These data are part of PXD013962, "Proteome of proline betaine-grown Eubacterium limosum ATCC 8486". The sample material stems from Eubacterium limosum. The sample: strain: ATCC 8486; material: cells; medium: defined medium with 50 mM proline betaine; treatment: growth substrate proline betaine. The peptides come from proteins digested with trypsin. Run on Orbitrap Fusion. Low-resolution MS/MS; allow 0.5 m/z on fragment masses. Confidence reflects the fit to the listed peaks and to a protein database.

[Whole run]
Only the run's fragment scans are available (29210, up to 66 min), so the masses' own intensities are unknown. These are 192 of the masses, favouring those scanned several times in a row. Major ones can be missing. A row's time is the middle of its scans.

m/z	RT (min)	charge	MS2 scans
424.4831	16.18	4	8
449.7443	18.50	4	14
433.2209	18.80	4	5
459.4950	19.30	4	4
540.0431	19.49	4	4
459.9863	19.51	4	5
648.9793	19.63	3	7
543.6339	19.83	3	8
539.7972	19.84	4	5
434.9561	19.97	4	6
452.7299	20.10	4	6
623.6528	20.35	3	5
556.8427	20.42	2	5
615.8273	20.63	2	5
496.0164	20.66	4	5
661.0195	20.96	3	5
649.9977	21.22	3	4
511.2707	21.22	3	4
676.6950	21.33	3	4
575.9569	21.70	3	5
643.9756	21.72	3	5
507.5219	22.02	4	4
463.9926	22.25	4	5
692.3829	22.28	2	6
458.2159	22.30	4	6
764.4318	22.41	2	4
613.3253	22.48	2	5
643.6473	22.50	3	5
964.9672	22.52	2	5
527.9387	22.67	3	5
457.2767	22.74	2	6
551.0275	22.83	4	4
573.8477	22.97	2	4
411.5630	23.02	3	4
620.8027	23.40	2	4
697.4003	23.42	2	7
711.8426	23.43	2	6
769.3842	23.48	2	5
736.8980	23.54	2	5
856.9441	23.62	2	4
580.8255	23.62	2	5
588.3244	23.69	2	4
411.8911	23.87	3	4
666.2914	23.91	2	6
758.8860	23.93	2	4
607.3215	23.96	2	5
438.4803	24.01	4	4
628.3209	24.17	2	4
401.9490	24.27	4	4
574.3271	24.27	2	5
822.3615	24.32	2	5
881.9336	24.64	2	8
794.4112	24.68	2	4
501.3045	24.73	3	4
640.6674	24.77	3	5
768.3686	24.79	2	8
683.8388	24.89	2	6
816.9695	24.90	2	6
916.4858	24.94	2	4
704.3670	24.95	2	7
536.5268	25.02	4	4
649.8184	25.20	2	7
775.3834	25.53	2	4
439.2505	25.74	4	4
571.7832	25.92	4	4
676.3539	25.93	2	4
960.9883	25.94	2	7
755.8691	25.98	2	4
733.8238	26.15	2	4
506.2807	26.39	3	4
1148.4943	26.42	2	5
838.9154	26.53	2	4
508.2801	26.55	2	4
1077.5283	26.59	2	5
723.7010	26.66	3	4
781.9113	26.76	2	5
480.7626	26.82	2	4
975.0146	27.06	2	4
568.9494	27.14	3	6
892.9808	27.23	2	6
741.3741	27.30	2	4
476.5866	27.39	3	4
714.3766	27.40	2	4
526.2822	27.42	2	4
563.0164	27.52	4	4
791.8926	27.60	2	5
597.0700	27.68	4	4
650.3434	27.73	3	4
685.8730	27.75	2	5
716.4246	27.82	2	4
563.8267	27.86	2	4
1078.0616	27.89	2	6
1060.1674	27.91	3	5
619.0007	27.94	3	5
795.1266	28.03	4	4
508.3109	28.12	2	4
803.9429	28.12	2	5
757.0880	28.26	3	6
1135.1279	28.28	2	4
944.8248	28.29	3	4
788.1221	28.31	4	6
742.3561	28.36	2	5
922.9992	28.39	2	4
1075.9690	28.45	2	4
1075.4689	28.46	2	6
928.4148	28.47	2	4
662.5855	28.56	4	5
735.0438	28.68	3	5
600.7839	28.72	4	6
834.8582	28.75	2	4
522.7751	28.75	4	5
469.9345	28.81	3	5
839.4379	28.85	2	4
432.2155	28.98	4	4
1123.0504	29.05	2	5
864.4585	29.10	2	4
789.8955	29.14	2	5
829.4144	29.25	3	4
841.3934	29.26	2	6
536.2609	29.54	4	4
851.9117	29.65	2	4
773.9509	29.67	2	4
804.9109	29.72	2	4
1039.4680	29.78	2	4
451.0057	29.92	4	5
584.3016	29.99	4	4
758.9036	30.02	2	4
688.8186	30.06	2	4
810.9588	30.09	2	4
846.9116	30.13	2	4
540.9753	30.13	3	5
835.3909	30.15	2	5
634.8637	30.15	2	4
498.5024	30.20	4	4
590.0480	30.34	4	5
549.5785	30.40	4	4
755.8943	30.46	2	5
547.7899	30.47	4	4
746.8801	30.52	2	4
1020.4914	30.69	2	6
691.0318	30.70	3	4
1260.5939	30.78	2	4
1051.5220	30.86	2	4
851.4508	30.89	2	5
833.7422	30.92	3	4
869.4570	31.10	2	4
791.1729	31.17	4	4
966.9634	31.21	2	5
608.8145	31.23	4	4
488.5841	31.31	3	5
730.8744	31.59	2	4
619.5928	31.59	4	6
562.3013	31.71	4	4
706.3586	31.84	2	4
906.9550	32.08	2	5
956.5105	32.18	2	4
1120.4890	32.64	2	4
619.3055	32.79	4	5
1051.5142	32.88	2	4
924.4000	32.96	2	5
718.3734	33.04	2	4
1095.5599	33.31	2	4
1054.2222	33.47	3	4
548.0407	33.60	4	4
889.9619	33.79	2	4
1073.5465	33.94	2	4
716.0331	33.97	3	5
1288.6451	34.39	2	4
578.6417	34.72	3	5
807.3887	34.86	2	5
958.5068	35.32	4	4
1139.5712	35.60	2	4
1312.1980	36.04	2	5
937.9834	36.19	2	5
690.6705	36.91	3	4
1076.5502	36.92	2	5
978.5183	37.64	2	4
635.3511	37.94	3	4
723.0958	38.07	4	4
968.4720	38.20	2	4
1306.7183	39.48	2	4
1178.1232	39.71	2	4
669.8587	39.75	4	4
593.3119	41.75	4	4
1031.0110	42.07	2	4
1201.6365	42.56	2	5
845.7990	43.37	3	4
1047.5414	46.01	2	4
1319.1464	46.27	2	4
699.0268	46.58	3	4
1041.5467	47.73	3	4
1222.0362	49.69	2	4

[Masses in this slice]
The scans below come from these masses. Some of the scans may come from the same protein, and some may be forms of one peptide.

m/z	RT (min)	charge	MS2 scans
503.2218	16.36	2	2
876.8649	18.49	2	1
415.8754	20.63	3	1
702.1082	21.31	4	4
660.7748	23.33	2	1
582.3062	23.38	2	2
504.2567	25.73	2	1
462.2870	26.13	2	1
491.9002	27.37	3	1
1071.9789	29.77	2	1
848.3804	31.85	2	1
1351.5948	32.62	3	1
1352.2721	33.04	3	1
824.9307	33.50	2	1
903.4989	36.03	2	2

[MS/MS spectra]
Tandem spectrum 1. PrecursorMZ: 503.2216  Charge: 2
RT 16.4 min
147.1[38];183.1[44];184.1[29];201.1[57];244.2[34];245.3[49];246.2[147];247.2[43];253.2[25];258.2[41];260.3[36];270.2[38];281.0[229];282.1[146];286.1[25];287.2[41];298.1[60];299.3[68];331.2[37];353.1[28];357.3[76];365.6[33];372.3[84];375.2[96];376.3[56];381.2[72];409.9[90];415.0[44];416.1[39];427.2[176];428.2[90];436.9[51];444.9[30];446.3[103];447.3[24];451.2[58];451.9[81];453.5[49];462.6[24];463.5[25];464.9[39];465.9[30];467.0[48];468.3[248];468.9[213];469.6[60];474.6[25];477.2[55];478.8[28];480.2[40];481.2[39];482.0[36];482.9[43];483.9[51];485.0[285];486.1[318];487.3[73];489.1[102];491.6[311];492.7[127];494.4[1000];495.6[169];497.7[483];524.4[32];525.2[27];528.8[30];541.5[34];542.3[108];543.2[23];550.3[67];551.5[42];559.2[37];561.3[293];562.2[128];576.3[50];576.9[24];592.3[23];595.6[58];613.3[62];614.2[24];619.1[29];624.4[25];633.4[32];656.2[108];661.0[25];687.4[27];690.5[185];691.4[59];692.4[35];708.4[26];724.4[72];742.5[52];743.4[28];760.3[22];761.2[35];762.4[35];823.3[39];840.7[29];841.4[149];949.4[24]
Potential peptides:
1. EDAEDAEVK	secure
Peak annotations: 147.1 y1; 246.2 y2; 375.2 y3; 446.3 y4; 561.3 y5; 690.5 y6; 760.3 b7; 357.3 y3-H2O; 372.3 y7-H2O²⁺; 298.1 b3-H2O; 427.2 b4-H2O; 542.3 b5-H2O; 613.3 b6-H2O; 841.4 b8-H2O; 494.4 parent-H2O²⁺; 447.3 y4 iso1; 543.2 b5-H2O iso1; 562.2 y5 iso1; 614.2 b6-H2O iso1; 691.4 y6 iso1

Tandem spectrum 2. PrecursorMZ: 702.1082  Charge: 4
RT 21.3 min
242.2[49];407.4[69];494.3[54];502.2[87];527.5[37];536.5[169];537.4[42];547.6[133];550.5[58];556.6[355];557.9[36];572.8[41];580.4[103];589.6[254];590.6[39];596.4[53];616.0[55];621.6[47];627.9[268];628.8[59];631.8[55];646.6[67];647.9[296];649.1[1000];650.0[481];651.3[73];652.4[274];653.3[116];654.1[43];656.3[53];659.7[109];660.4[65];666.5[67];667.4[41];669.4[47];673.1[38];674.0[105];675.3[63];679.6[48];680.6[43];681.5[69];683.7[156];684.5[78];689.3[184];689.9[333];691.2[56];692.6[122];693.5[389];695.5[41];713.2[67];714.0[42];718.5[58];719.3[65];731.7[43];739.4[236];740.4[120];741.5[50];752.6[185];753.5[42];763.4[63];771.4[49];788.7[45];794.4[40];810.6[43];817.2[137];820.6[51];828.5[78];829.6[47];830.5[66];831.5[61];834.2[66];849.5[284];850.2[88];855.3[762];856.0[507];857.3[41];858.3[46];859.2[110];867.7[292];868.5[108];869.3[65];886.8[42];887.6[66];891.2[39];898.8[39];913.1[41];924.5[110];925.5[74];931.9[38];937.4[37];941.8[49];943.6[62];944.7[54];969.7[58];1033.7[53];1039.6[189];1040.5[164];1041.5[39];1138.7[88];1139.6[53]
Potential peptides: unknown

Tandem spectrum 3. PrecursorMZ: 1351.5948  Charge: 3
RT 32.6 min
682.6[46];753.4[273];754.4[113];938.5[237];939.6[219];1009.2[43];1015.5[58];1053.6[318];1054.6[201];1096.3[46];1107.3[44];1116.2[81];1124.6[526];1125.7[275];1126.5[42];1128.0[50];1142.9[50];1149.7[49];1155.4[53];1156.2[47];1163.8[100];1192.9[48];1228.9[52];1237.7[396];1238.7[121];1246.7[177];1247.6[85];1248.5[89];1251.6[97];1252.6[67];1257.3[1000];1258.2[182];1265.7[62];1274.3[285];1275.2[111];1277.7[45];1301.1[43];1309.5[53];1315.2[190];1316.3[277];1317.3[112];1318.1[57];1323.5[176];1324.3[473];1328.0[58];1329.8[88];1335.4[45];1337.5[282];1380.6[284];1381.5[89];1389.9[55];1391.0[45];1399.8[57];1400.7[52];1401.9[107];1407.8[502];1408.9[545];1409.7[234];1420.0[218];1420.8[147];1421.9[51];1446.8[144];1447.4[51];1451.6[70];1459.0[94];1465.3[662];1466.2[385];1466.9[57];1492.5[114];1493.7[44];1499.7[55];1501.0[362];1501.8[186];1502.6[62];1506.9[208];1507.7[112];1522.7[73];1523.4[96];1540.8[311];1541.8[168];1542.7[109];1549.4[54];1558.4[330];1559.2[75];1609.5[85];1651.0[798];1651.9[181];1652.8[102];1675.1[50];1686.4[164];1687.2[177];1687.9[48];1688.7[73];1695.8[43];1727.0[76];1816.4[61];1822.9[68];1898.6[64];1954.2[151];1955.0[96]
Potential peptides:
1. HIGDC(cam)VAPC(cam)QLEC(cam)PGQTDC(cam)QGYVGLIAN(deam)GEYEEAIK	probable
Peak annotations: 938.5 y8; 1053.6 y9; 1124.6 y10; 1237.7 y11; 1407.8 y13; 1506.9 y14; 1116.2 y20²⁺; 1257.3 y23²⁺; 1337.5 y24²⁺; 1401.9 y25²⁺; 1651.0 y29²⁺; 1686.4 y30²⁺; 753.4 b7; 1251.6 b11; 1380.6 b12; 1540.8 b13; 1822.9 b16; 1274.3 b22²⁺; 1323.5 b23²⁺; 1408.9 b25²⁺; 1465.3 b26²⁺; 1501.0 b27²⁺; 1558.4 b28²⁺; 1954.2 b35²⁺; 1399.8 b25-H2O²⁺; 754.4 b7 iso1; 1054.6 y9 iso1; 1125.7 y10 iso1; 1238.7 y11 iso1; 1252.6 b11 iso1; 1381.5 b12 iso1; 1507.7 y14 iso1; 1541.8 b13 iso1

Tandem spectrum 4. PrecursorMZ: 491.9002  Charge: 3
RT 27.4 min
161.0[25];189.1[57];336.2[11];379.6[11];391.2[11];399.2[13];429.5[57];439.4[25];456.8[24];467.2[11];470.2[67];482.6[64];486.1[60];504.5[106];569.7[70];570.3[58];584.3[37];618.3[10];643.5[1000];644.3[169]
Potential peptides:
1. GMFMPEIAPDTHK	probable
Peak annotations: 504.5 y9²⁺; 569.7 y10²⁺; 643.5 y11²⁺; 429.5 y11³⁺; 189.1 b2; 336.2 b3; 467.2 b4; 161.0 a2; 486.1 parent-H2O³⁺

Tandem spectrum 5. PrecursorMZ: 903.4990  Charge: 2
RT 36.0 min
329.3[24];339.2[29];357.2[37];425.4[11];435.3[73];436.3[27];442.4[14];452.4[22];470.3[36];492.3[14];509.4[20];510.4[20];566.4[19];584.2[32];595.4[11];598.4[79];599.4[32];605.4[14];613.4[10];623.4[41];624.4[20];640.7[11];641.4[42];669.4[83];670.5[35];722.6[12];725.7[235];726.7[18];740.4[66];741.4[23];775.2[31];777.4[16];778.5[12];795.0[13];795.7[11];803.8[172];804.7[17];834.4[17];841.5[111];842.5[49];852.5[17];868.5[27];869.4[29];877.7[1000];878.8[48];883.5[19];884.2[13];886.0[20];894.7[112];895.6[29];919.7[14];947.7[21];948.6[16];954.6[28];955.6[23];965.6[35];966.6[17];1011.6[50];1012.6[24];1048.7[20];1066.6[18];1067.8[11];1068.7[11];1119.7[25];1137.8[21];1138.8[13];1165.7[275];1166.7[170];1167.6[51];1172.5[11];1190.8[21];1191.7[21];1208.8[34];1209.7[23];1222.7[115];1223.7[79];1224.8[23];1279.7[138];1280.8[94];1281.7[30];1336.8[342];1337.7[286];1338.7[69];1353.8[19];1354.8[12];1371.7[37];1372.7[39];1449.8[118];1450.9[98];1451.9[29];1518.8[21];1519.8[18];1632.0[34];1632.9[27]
Potential peptides:
1. SIGVIGGGPGGLTAAYFLR	secure
Peak annotations: 435.3 y3; 598.4 y4; 669.4 y5; 740.4 y6; 841.5 y7; 954.6 y8; 1011.6 y9; 1165.7 y11; 1222.7 y12; 1279.7 y13; 1336.8 y14; 1449.8 y15; 725.7 y15²⁺; 803.8 y17²⁺; 357.2 b4; 470.3 b5; 641.4 b8; 852.5 b11; 965.6 b12; 1066.6 b13; 1137.8 b14; 1208.8 b15; 1371.7 b16; 1518.8 b17; 1632.0 b18; 339.2 b4-H2O; 452.4 b5-H2O; 509.4 b6-H2O; 623.4 b8-H2O; 947.7 b12-H2O; 1048.7 b13-H2O; 1119.7 b14-H2O; 1190.8 b15-H2O; 329.3 a4; 894.7 parent-H2O²⁺; 436.3 y3 iso1; 599.4 y4 iso1; 624.4 b8-H2O iso1; 670.5 y5 iso1; 741.4 y6 iso1; 842.5 y7 iso1; 948.6 b12-H2O iso1; 966.6 b12 iso1; 1012.6 y9 iso1; 1067.8 b13 iso1; 1138.8 b14 iso1; 1166.7 y11 iso1; 1209.7 b15 iso1; 1223.7 y12 iso1; 1280.8 y13 iso1; 1337.7 y14 iso1; 1372.7 b16 iso1; 1450.9 y15 iso1; 1519.8 b17 iso1; 1632.9 b18 iso1

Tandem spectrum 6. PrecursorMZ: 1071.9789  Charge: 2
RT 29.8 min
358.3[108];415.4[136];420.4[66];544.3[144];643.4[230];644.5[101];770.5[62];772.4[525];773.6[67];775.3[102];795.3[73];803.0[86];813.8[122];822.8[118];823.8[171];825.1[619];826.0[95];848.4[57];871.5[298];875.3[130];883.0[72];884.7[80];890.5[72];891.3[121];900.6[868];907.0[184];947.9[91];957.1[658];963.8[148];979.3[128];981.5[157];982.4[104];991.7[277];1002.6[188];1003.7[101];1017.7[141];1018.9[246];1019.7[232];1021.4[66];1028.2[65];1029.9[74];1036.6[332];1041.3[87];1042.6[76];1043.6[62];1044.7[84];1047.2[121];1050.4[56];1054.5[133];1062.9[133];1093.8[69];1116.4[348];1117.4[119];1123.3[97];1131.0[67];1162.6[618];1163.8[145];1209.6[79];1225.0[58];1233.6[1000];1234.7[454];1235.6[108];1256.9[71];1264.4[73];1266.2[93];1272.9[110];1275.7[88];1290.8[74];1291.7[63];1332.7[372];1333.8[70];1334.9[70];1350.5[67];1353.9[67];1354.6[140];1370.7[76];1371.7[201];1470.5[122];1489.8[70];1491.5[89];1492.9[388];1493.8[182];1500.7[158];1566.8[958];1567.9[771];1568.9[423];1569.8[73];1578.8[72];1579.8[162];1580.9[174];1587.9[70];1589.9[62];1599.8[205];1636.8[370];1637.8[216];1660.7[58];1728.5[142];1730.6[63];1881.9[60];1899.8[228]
Potential peptides:
1. TEIYGSC(cam)GLC(cam)MVEVEGNPK	secure
Peak annotations: 358.3 y3; 415.4 y4; 544.3 y5; 643.4 y6; 772.4 y7; 871.5 y8; 1002.6 y9; 1162.6 y10; 1275.7 y11; 1332.7 y12; 1492.9 y13; 1579.8 y14; 1636.8 y15; 900.6 y16²⁺; 957.1 y17²⁺; 1021.4 y18²⁺; 981.5 b9; 1371.7 b12; 1500.7 b13; 1599.8 b14; 1899.8 b17; 1881.9 b17-H2O; 1062.9 parent-H2O²⁺; 644.5 y6 iso1; 982.4 b9 iso1; 1003.7 y9 iso1; 1333.8 y12 iso1; 1493.8 y13 iso1; 1580.9 y14 iso1; 1637.8 y15 iso1

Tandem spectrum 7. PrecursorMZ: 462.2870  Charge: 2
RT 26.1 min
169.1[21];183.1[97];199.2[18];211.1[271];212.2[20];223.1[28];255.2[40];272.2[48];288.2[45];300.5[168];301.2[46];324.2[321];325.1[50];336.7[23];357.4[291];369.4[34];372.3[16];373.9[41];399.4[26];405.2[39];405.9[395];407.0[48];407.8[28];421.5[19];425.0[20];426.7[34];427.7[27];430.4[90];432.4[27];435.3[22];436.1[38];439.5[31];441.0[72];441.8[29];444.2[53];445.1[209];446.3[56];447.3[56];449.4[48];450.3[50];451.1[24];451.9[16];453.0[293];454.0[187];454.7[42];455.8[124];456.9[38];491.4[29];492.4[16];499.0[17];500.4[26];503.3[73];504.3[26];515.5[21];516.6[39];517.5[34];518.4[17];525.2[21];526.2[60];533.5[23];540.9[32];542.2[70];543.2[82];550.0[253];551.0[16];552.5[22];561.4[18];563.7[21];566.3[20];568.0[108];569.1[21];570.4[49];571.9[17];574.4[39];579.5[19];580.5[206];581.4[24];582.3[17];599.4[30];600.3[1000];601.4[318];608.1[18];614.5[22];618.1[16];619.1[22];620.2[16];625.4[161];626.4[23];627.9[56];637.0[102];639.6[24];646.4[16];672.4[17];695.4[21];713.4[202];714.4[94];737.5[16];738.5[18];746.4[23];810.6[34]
Potential peptides:
1. LPLPASIGR	secure
Peak annotations: 503.3 y5; 600.3 y6; 713.4 y7; 357.4 y7²⁺; 810.6 y8; 405.9 y8²⁺; 211.1 b2; 324.2 b3; 695.4 y7-H2O; 183.1 a2; 504.3 y5 iso1; 601.4 y6 iso1; 714.4 y7 iso1

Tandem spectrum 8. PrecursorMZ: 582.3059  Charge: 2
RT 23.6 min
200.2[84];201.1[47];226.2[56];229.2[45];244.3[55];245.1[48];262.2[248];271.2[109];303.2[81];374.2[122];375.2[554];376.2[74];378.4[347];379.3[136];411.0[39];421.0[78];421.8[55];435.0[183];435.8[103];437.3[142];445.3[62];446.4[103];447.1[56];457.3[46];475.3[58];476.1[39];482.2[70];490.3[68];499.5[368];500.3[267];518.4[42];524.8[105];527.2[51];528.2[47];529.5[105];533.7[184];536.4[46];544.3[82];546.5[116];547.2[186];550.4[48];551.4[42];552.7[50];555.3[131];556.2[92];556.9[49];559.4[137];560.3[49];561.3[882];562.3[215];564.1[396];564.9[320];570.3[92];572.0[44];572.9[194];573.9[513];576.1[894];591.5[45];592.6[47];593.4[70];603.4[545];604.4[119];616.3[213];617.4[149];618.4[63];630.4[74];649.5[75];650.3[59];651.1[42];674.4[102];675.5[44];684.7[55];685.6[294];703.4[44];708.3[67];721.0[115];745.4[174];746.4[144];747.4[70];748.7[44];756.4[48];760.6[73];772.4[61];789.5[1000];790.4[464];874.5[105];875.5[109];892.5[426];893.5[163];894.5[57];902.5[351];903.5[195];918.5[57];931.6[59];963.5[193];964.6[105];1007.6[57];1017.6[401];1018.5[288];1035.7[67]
Potential peptides:
1. RFAADLDIDK	secure
Peak annotations: 262.2 y2; 490.3 y4; 603.4 y5; 789.5 y7; 1007.6 y9; 446.4 b4; 561.3 b5; 674.4 b6; 902.5 b8; 1017.6 b9; 244.3 y2-H2O; 544.3 b5-NH3; 375.2 y3 or b3; 562.3 b5 iso1; 604.4 y5 iso1; 675.5 b6 iso1; 790.4 y7 iso1; 903.5 b8 iso1; 1018.5 b9 iso1

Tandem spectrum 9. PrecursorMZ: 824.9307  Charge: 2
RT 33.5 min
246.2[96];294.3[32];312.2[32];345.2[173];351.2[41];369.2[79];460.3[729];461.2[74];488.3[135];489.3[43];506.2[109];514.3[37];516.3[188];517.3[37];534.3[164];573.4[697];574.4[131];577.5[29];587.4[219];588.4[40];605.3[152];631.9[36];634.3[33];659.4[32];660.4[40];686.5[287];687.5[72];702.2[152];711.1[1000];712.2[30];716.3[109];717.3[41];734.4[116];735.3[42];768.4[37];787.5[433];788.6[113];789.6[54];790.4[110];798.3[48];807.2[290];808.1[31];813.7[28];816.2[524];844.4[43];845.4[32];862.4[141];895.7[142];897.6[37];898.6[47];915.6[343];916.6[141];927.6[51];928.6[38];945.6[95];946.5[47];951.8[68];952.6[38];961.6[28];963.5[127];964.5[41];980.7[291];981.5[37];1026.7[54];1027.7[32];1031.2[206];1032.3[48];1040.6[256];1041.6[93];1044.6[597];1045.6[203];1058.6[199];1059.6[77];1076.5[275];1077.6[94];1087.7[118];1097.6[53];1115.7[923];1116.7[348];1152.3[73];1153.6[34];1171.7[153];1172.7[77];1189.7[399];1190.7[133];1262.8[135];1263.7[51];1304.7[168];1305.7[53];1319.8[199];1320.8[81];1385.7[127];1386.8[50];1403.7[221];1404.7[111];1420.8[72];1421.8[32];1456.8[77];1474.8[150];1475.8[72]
Potential peptides:
1. EVTGFAEQTILDVAR	secure
Peak annotations: 246.2 y2; 345.2 y3; 460.3 y4; 573.4 y5; 686.5 y6; 787.5 y7; 915.6 y8; 1044.6 y9; 1115.7 y10; 1262.8 y11; 631.9 y11²⁺; 1319.8 y12; 660.4 y12²⁺; 1420.8 y13; 711.1 y13²⁺; 534.3 b5; 605.3 b6; 734.4 b7; 862.4 b8; 963.5 b9; 1076.5 b10; 1189.7 b11; 1304.7 b12; 1403.7 b13; 1474.8 b14; 897.6 y8-H2O; 898.6 y8-NH3; 1026.7 y9-H2O; 1097.6 y10-H2O; 312.2 b3-H2O; 369.2 b4-H2O; 516.3 b5-H2O; 587.4 b6-H2O; 716.3 b7-H2O; 844.4 b8-H2O; 945.6 b9-H2O; 1058.6 b10-H2O; 1171.7 b11-H2O; 1385.7 b13-H2O; 1456.8 b14-H2O; 506.2 a5; 577.5 a6; 816.2 parent-H2O²⁺; 461.2 y4 iso1; 574.4 y5 iso1; 588.4 b6-H2O iso1; 687.5 y6 iso1; 717.3 b7-H2O iso1; 735.3 b7 iso1; 788.6 y7 iso1; 916.6 y8 iso1; 964.5 b9 iso1; 1027.7 y9-H2O iso1; 1045.6 y9 iso1; 1077.6 b10 iso1; 1116.7 y10 iso1; 1190.7 b11 iso1; 1263.7 y11 iso1; 1305.7 b12 iso1; 1320.8 y12 iso1; 1404.7 b13 iso1; 1421.8 y13 iso1; 1475.8 b14 iso1

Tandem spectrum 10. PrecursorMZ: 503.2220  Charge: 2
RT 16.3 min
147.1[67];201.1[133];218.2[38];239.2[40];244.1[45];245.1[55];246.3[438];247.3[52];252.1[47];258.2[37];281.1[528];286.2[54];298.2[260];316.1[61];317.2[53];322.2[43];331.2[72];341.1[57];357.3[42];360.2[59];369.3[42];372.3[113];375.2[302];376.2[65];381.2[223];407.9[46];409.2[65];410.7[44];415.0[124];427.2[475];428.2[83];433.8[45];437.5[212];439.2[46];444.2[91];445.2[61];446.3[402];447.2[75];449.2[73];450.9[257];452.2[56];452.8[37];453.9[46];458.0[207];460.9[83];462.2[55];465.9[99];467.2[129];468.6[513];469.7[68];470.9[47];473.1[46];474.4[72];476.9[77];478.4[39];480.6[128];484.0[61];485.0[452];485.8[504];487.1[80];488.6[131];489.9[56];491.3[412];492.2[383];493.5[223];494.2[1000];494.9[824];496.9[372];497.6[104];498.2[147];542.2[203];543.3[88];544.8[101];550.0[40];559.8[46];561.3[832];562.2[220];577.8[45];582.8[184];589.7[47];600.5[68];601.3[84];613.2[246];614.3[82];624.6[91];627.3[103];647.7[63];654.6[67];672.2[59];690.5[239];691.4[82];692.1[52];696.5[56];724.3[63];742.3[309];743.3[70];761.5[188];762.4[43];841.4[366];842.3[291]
Same precursor as scan 1 and at about the same time. Recurring here: scan 1's y1, y2, y3, y4 and y5.
Potential peptides:
1. EDAEDAEVK	secure
Peak annotations: 147.1 y1; 246.3 y2; 375.2 y3; 446.3 y4; 561.3 y5; 281.1 y5²⁺; 761.5 y7; 381.2 y7²⁺; 245.1 b2; 316.1 b3; 357.3 y3-H2O; 298.2 b3-H2O; 427.2 b4-H2O; 542.2 b5-H2O; 613.2 b6-H2O; 742.3 b7-H2O; 841.4 b8-H2O; 494.2 parent-H2O²⁺; 376.2 y3 iso1; 428.2 b4-H2O iso1; 447.2 y4 iso1; 562.2 y5 iso1; 614.3 b6-H2O iso1; 762.4 y7 iso1

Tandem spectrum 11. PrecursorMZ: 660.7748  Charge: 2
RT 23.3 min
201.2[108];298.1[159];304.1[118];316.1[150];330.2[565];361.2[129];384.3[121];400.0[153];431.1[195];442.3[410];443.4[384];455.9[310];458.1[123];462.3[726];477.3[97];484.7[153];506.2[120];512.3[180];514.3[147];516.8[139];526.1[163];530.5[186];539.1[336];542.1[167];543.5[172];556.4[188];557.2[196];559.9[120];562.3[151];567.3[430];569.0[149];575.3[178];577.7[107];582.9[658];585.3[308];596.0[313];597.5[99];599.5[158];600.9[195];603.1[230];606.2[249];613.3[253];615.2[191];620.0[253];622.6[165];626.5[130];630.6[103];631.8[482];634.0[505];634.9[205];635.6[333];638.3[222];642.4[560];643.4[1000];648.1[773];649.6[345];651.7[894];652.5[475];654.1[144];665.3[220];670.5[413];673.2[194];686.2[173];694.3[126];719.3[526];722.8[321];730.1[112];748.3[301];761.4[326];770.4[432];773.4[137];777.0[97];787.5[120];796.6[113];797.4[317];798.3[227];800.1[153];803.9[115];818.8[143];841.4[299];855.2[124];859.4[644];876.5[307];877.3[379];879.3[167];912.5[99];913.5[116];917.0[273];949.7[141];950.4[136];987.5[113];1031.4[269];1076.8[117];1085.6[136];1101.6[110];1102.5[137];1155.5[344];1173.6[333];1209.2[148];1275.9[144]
Relative to scan 10, the neutral mass is about 315.11 Da heavier. The peaks in common include scan 10's b3. Moved by the same mass, divided by the ion's charge: that scan's y1 to 462.3 (y4 here), y4 to 761.4 (y7 here), y5 to 876.5 (y8 here), y7²⁺ to 539.1 (y10²⁺ here).
Potential peptides:
1. EDAEDAEVKDAE	secure
Peak annotations: 462.3 y4; 761.4 y7; 876.5 y8; 539.1 y10²⁺; 316.1 b3; 859.4 b8; 987.5 b9; 1102.5 b10; 1173.6 b11; 298.1 b3-H2O; 542.1 b5-H2O; 613.3 b6-H2O; 841.4 b8-H2O; 1085.6 b10-NH3; 1155.5 b11-H2O; 651.7 parent-H2O²⁺

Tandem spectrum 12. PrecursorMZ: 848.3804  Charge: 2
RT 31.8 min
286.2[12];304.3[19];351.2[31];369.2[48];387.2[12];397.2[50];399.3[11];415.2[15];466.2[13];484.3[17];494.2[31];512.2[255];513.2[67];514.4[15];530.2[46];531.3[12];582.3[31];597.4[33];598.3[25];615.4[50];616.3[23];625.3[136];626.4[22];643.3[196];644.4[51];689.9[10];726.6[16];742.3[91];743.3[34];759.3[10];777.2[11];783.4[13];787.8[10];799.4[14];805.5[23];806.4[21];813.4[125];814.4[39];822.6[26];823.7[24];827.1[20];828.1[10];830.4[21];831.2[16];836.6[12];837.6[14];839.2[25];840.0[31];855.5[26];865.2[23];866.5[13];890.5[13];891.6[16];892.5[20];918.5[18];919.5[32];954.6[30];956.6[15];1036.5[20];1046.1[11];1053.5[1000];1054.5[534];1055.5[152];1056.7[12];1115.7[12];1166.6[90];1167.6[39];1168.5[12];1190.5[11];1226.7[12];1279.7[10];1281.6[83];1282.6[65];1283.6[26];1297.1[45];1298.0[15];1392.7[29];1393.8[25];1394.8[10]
Potential peptides:
1. EN(deam)GIDIPTLC(cam)YDER	probable
Peak annotations: 582.3 y4; 742.3 y5; 855.5 y6; 1053.5 y8; 1166.6 y9; 1281.6 y10; 530.2 b5; 643.3 b6; 954.6 b9; 1392.7 b12; 1036.5 y8-NH3; 397.2 b4-H2O; 512.2 b5-H2O; 625.3 b6-H2O; 615.4 a6; 813.4 a8; 531.3 b5 iso1; 644.4 b6 iso1; 743.3 y5 iso1; 1054.5 y8 iso1; 1167.6 y9 iso1; 1282.6 y10 iso1; 1393.8 b12 iso1

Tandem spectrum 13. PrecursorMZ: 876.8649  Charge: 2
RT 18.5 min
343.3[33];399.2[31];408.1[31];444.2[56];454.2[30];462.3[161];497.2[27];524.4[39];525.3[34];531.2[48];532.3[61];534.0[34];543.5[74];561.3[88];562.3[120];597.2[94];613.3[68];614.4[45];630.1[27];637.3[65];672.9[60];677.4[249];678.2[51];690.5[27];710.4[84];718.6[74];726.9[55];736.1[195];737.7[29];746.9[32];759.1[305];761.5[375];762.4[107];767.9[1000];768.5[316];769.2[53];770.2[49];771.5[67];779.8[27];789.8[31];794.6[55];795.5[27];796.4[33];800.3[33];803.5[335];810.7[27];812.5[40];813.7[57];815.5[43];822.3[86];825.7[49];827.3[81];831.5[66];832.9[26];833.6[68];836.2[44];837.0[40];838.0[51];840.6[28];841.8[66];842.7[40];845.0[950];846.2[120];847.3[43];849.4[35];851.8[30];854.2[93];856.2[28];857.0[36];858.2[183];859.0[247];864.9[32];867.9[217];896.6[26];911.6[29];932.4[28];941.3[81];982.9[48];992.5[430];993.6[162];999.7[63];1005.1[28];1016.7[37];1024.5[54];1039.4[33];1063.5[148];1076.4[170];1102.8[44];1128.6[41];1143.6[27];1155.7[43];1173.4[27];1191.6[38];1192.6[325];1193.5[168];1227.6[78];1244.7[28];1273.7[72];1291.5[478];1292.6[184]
Relative to scan 11, this peptide measures about 432.18 Da heavier. The peaks in common include that scan's y4 and y7. Moved by the same mass: that scan's b8 to 1291.5 (b11 here).
Potential peptides:
1. M(ox)EREDAEDAEVKDAE	secure
Peak annotations: 462.3 y4; 561.3 y5; 690.5 y6; 761.5 y7; 1076.4 y10; 1191.6 y11; 562.3 b4; 677.4 b5; 992.5 b8; 1063.5 b9; 1192.6 b10; 1291.5 b11; 710.4 b12²⁺; 767.9 b13²⁺; 803.5 y14²⁺ or b14²⁺; 867.9 parent-H2O²⁺; 678.2 b5 iso1; 762.4 y7 iso1; 993.6 b8 iso1; 1193.5 b10 iso1; 1292.6 b11 iso1

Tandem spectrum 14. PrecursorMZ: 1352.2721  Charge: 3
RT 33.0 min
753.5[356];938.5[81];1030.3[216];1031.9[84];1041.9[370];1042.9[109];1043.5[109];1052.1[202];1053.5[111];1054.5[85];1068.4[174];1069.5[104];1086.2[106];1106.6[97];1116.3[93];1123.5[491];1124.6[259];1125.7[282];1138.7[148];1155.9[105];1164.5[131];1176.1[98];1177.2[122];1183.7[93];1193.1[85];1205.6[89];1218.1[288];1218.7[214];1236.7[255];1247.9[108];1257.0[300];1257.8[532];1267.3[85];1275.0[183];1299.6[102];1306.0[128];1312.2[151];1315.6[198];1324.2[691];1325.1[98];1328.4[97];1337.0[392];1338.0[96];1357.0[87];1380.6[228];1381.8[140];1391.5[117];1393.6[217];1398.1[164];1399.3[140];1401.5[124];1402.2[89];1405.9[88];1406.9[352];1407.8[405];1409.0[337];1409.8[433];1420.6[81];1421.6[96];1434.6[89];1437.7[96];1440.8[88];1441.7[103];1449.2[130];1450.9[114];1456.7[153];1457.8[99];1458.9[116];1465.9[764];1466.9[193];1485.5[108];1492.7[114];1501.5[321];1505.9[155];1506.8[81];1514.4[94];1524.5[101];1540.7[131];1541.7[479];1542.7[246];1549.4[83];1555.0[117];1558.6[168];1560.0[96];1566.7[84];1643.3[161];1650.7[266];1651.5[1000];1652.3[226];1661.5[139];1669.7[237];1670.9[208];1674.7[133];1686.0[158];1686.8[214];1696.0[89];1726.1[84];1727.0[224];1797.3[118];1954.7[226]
Potential peptides:
1. HIGDC(cam)VAPC(cam)QLEC(cam)PGQTDC(cam)Q(deam)GYVGLIANGEYEEAIK isolated at M+2	uncertain
2. HIGDC(cam)VAPC(cam)QLEC(cam)PGQ(deam)TDC(cam)QGYVGLIANGEYEEAIK isolated at M+2	outside chance
Peak annotations for the first candidate: 938.5 y8; 1123.5 y10; 1236.7 y11; 1406.9 y13; 1505.9 y14; 1726.1 y16; 1116.3 y20²⁺; 1337.0 y24²⁺; 753.5 b7; 1540.7 b13; 1164.5 b20²⁺; 1193.1 b21²⁺; 1324.2 b23²⁺; 1465.9 b26²⁺; 1501.5 b27²⁺; 1651.5 b30²⁺; 1797.3 b32²⁺; 1106.6 y10-NH3; 1218.7 y11-H2O; 1124.6 y10 iso1; 1506.8 y14 iso1

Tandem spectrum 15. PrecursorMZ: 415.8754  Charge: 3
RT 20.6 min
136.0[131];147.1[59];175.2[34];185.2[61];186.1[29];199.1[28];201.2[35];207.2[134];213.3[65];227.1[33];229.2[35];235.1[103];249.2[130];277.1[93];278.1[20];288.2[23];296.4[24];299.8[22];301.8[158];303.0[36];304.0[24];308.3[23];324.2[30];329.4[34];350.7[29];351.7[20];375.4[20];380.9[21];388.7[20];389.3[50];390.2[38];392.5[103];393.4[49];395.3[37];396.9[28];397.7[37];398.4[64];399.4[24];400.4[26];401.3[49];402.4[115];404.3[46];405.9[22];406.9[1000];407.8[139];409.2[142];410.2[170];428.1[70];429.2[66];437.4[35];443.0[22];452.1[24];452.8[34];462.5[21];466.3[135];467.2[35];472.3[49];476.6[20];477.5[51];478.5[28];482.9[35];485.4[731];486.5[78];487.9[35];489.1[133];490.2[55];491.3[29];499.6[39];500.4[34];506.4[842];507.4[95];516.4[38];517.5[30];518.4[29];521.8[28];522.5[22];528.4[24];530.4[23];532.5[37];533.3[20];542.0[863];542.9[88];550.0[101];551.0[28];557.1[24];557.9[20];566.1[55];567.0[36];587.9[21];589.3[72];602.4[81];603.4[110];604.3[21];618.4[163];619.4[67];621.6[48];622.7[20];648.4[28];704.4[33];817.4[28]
Potential peptides:
1. YAGHLDAEIEK	secure
Peak annotations: 147.1 y1; 389.3 y3; 589.3 y5; 704.4 y6; 817.4 y7; 409.2 y7²⁺; 506.4 y9²⁺; 542.0 y10²⁺; 235.1 b2; 485.4 b9²⁺; 550.0 b10²⁺; 207.2 a2; 410.2 parent-H2O³⁺; 136.0 imm Y

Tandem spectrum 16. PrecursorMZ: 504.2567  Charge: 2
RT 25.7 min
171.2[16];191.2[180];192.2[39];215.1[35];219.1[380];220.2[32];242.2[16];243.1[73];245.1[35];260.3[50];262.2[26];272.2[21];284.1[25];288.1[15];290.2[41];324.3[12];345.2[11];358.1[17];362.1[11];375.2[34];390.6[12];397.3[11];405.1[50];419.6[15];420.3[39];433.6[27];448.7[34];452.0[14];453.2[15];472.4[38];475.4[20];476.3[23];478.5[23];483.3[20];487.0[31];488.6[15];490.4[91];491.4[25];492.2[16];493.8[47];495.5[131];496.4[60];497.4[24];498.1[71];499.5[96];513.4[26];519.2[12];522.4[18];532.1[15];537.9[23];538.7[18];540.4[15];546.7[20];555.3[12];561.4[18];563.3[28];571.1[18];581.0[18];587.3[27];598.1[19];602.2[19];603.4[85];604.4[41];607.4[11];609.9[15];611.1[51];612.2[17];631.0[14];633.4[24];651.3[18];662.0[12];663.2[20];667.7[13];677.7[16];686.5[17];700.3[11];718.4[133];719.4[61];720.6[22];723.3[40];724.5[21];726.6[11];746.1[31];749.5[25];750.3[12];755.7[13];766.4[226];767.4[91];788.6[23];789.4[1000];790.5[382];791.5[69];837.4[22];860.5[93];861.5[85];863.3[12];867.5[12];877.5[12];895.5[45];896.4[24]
Against scan 8, the neutral mass is about 156.10 Da lighter. The peaks in common include scan 8's y4, y5 and y7. Shifted by that mass: that scan's b4 to 290.2 (b3 here).
Potential peptides:
1. FAADLDIDK	secure
Peak annotations: 375.2 y3; 490.4 y4; 603.4 y5; 718.4 y6; 789.4 y7; 860.5 y8; 219.1 b2; 290.2 b3; 633.4 b6; 245.1 y2-NH3; 272.2 b3-H2O; 191.2 a2; 495.5 parent-H2O²⁺; 491.4 y4 iso1; 604.4 y5 iso1; 719.4 y6 iso1; 790.5 y7 iso1

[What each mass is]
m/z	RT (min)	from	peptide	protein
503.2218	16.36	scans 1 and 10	EDAEDAEVK	Phasin family protein (A0AAC9QRB7)
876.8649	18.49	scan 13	M(ox)EREDAEDAEVKDAE	Phasin family protein (A0AAC9QRB7)
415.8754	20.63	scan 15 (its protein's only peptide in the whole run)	YAGHLDAEIEK	MarR family transcriptional regulator (A0AAC9QWU9) (rests on one peptide)
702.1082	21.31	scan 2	unassigned	-
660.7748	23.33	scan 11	EDAEDAEVKDAE	Phasin family protein (A0AAC9QRB7)
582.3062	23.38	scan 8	RFAADLDIDK	NAD(P)-binding protein (A0ABT5UP82)
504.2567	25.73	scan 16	FAADLDIDK	NAD(P)-binding protein (A0ABT5UP82)
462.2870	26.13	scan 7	LPLPASIGR	NAD(P)-binding protein (A0ABT5UP82)
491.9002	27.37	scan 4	GMFMPEIAPDTHK	NAD(P)-binding protein (A0ABT5UP82)
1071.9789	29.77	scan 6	TEIYGSC(cam)GLC(cam)MVEVEGNPK	NAD(P)-binding protein (A0ABT5UP82)
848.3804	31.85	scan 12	EN(deam)GIDIPTLC(cam)YDER	NAD(P)-binding protein (A0ABT5UP82)
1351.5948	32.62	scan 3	HIGDC(cam)VAPC(cam)QLEC(cam)PGQTDC(cam)QGYVGLIAN(deam)GEYEEAIK	NAD(P)-binding protein (A0ABT5UP82)
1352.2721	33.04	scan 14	HIGDC(cam)VAPC(cam)QLEC(cam)PGQTDC(cam)Q(deam)GYVGLIANGEYEEAIK isolated at M+2 (uncertain)	NAD(P)-binding protein (A0ABT5UP82)
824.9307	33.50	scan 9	EVTGFAEQTILDVAR	NAD(P)-binding protein (A0ABT5UP82)
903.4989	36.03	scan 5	SIGVIGGGPGGLTAAYFLR	NAD(P)-binding protein (A0ABT5UP82)

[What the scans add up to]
- Scans 1, 10, 11 and 13: 3 peptides of Phasin family protein (B2M23_01605, A0AAC9QRB7). These scans cover residues 101-115 of its 115 residues.
- Scans 3, 4, 5, 6, 7, 8, 9, 12, 14 and 16: 9 peptides of NAD(P)-binding protein (PTZ04_05920, A0ABT5UP82). These scans cover residues 12-59, 96-131, 137-145 and 171-212 of its 1168 residues.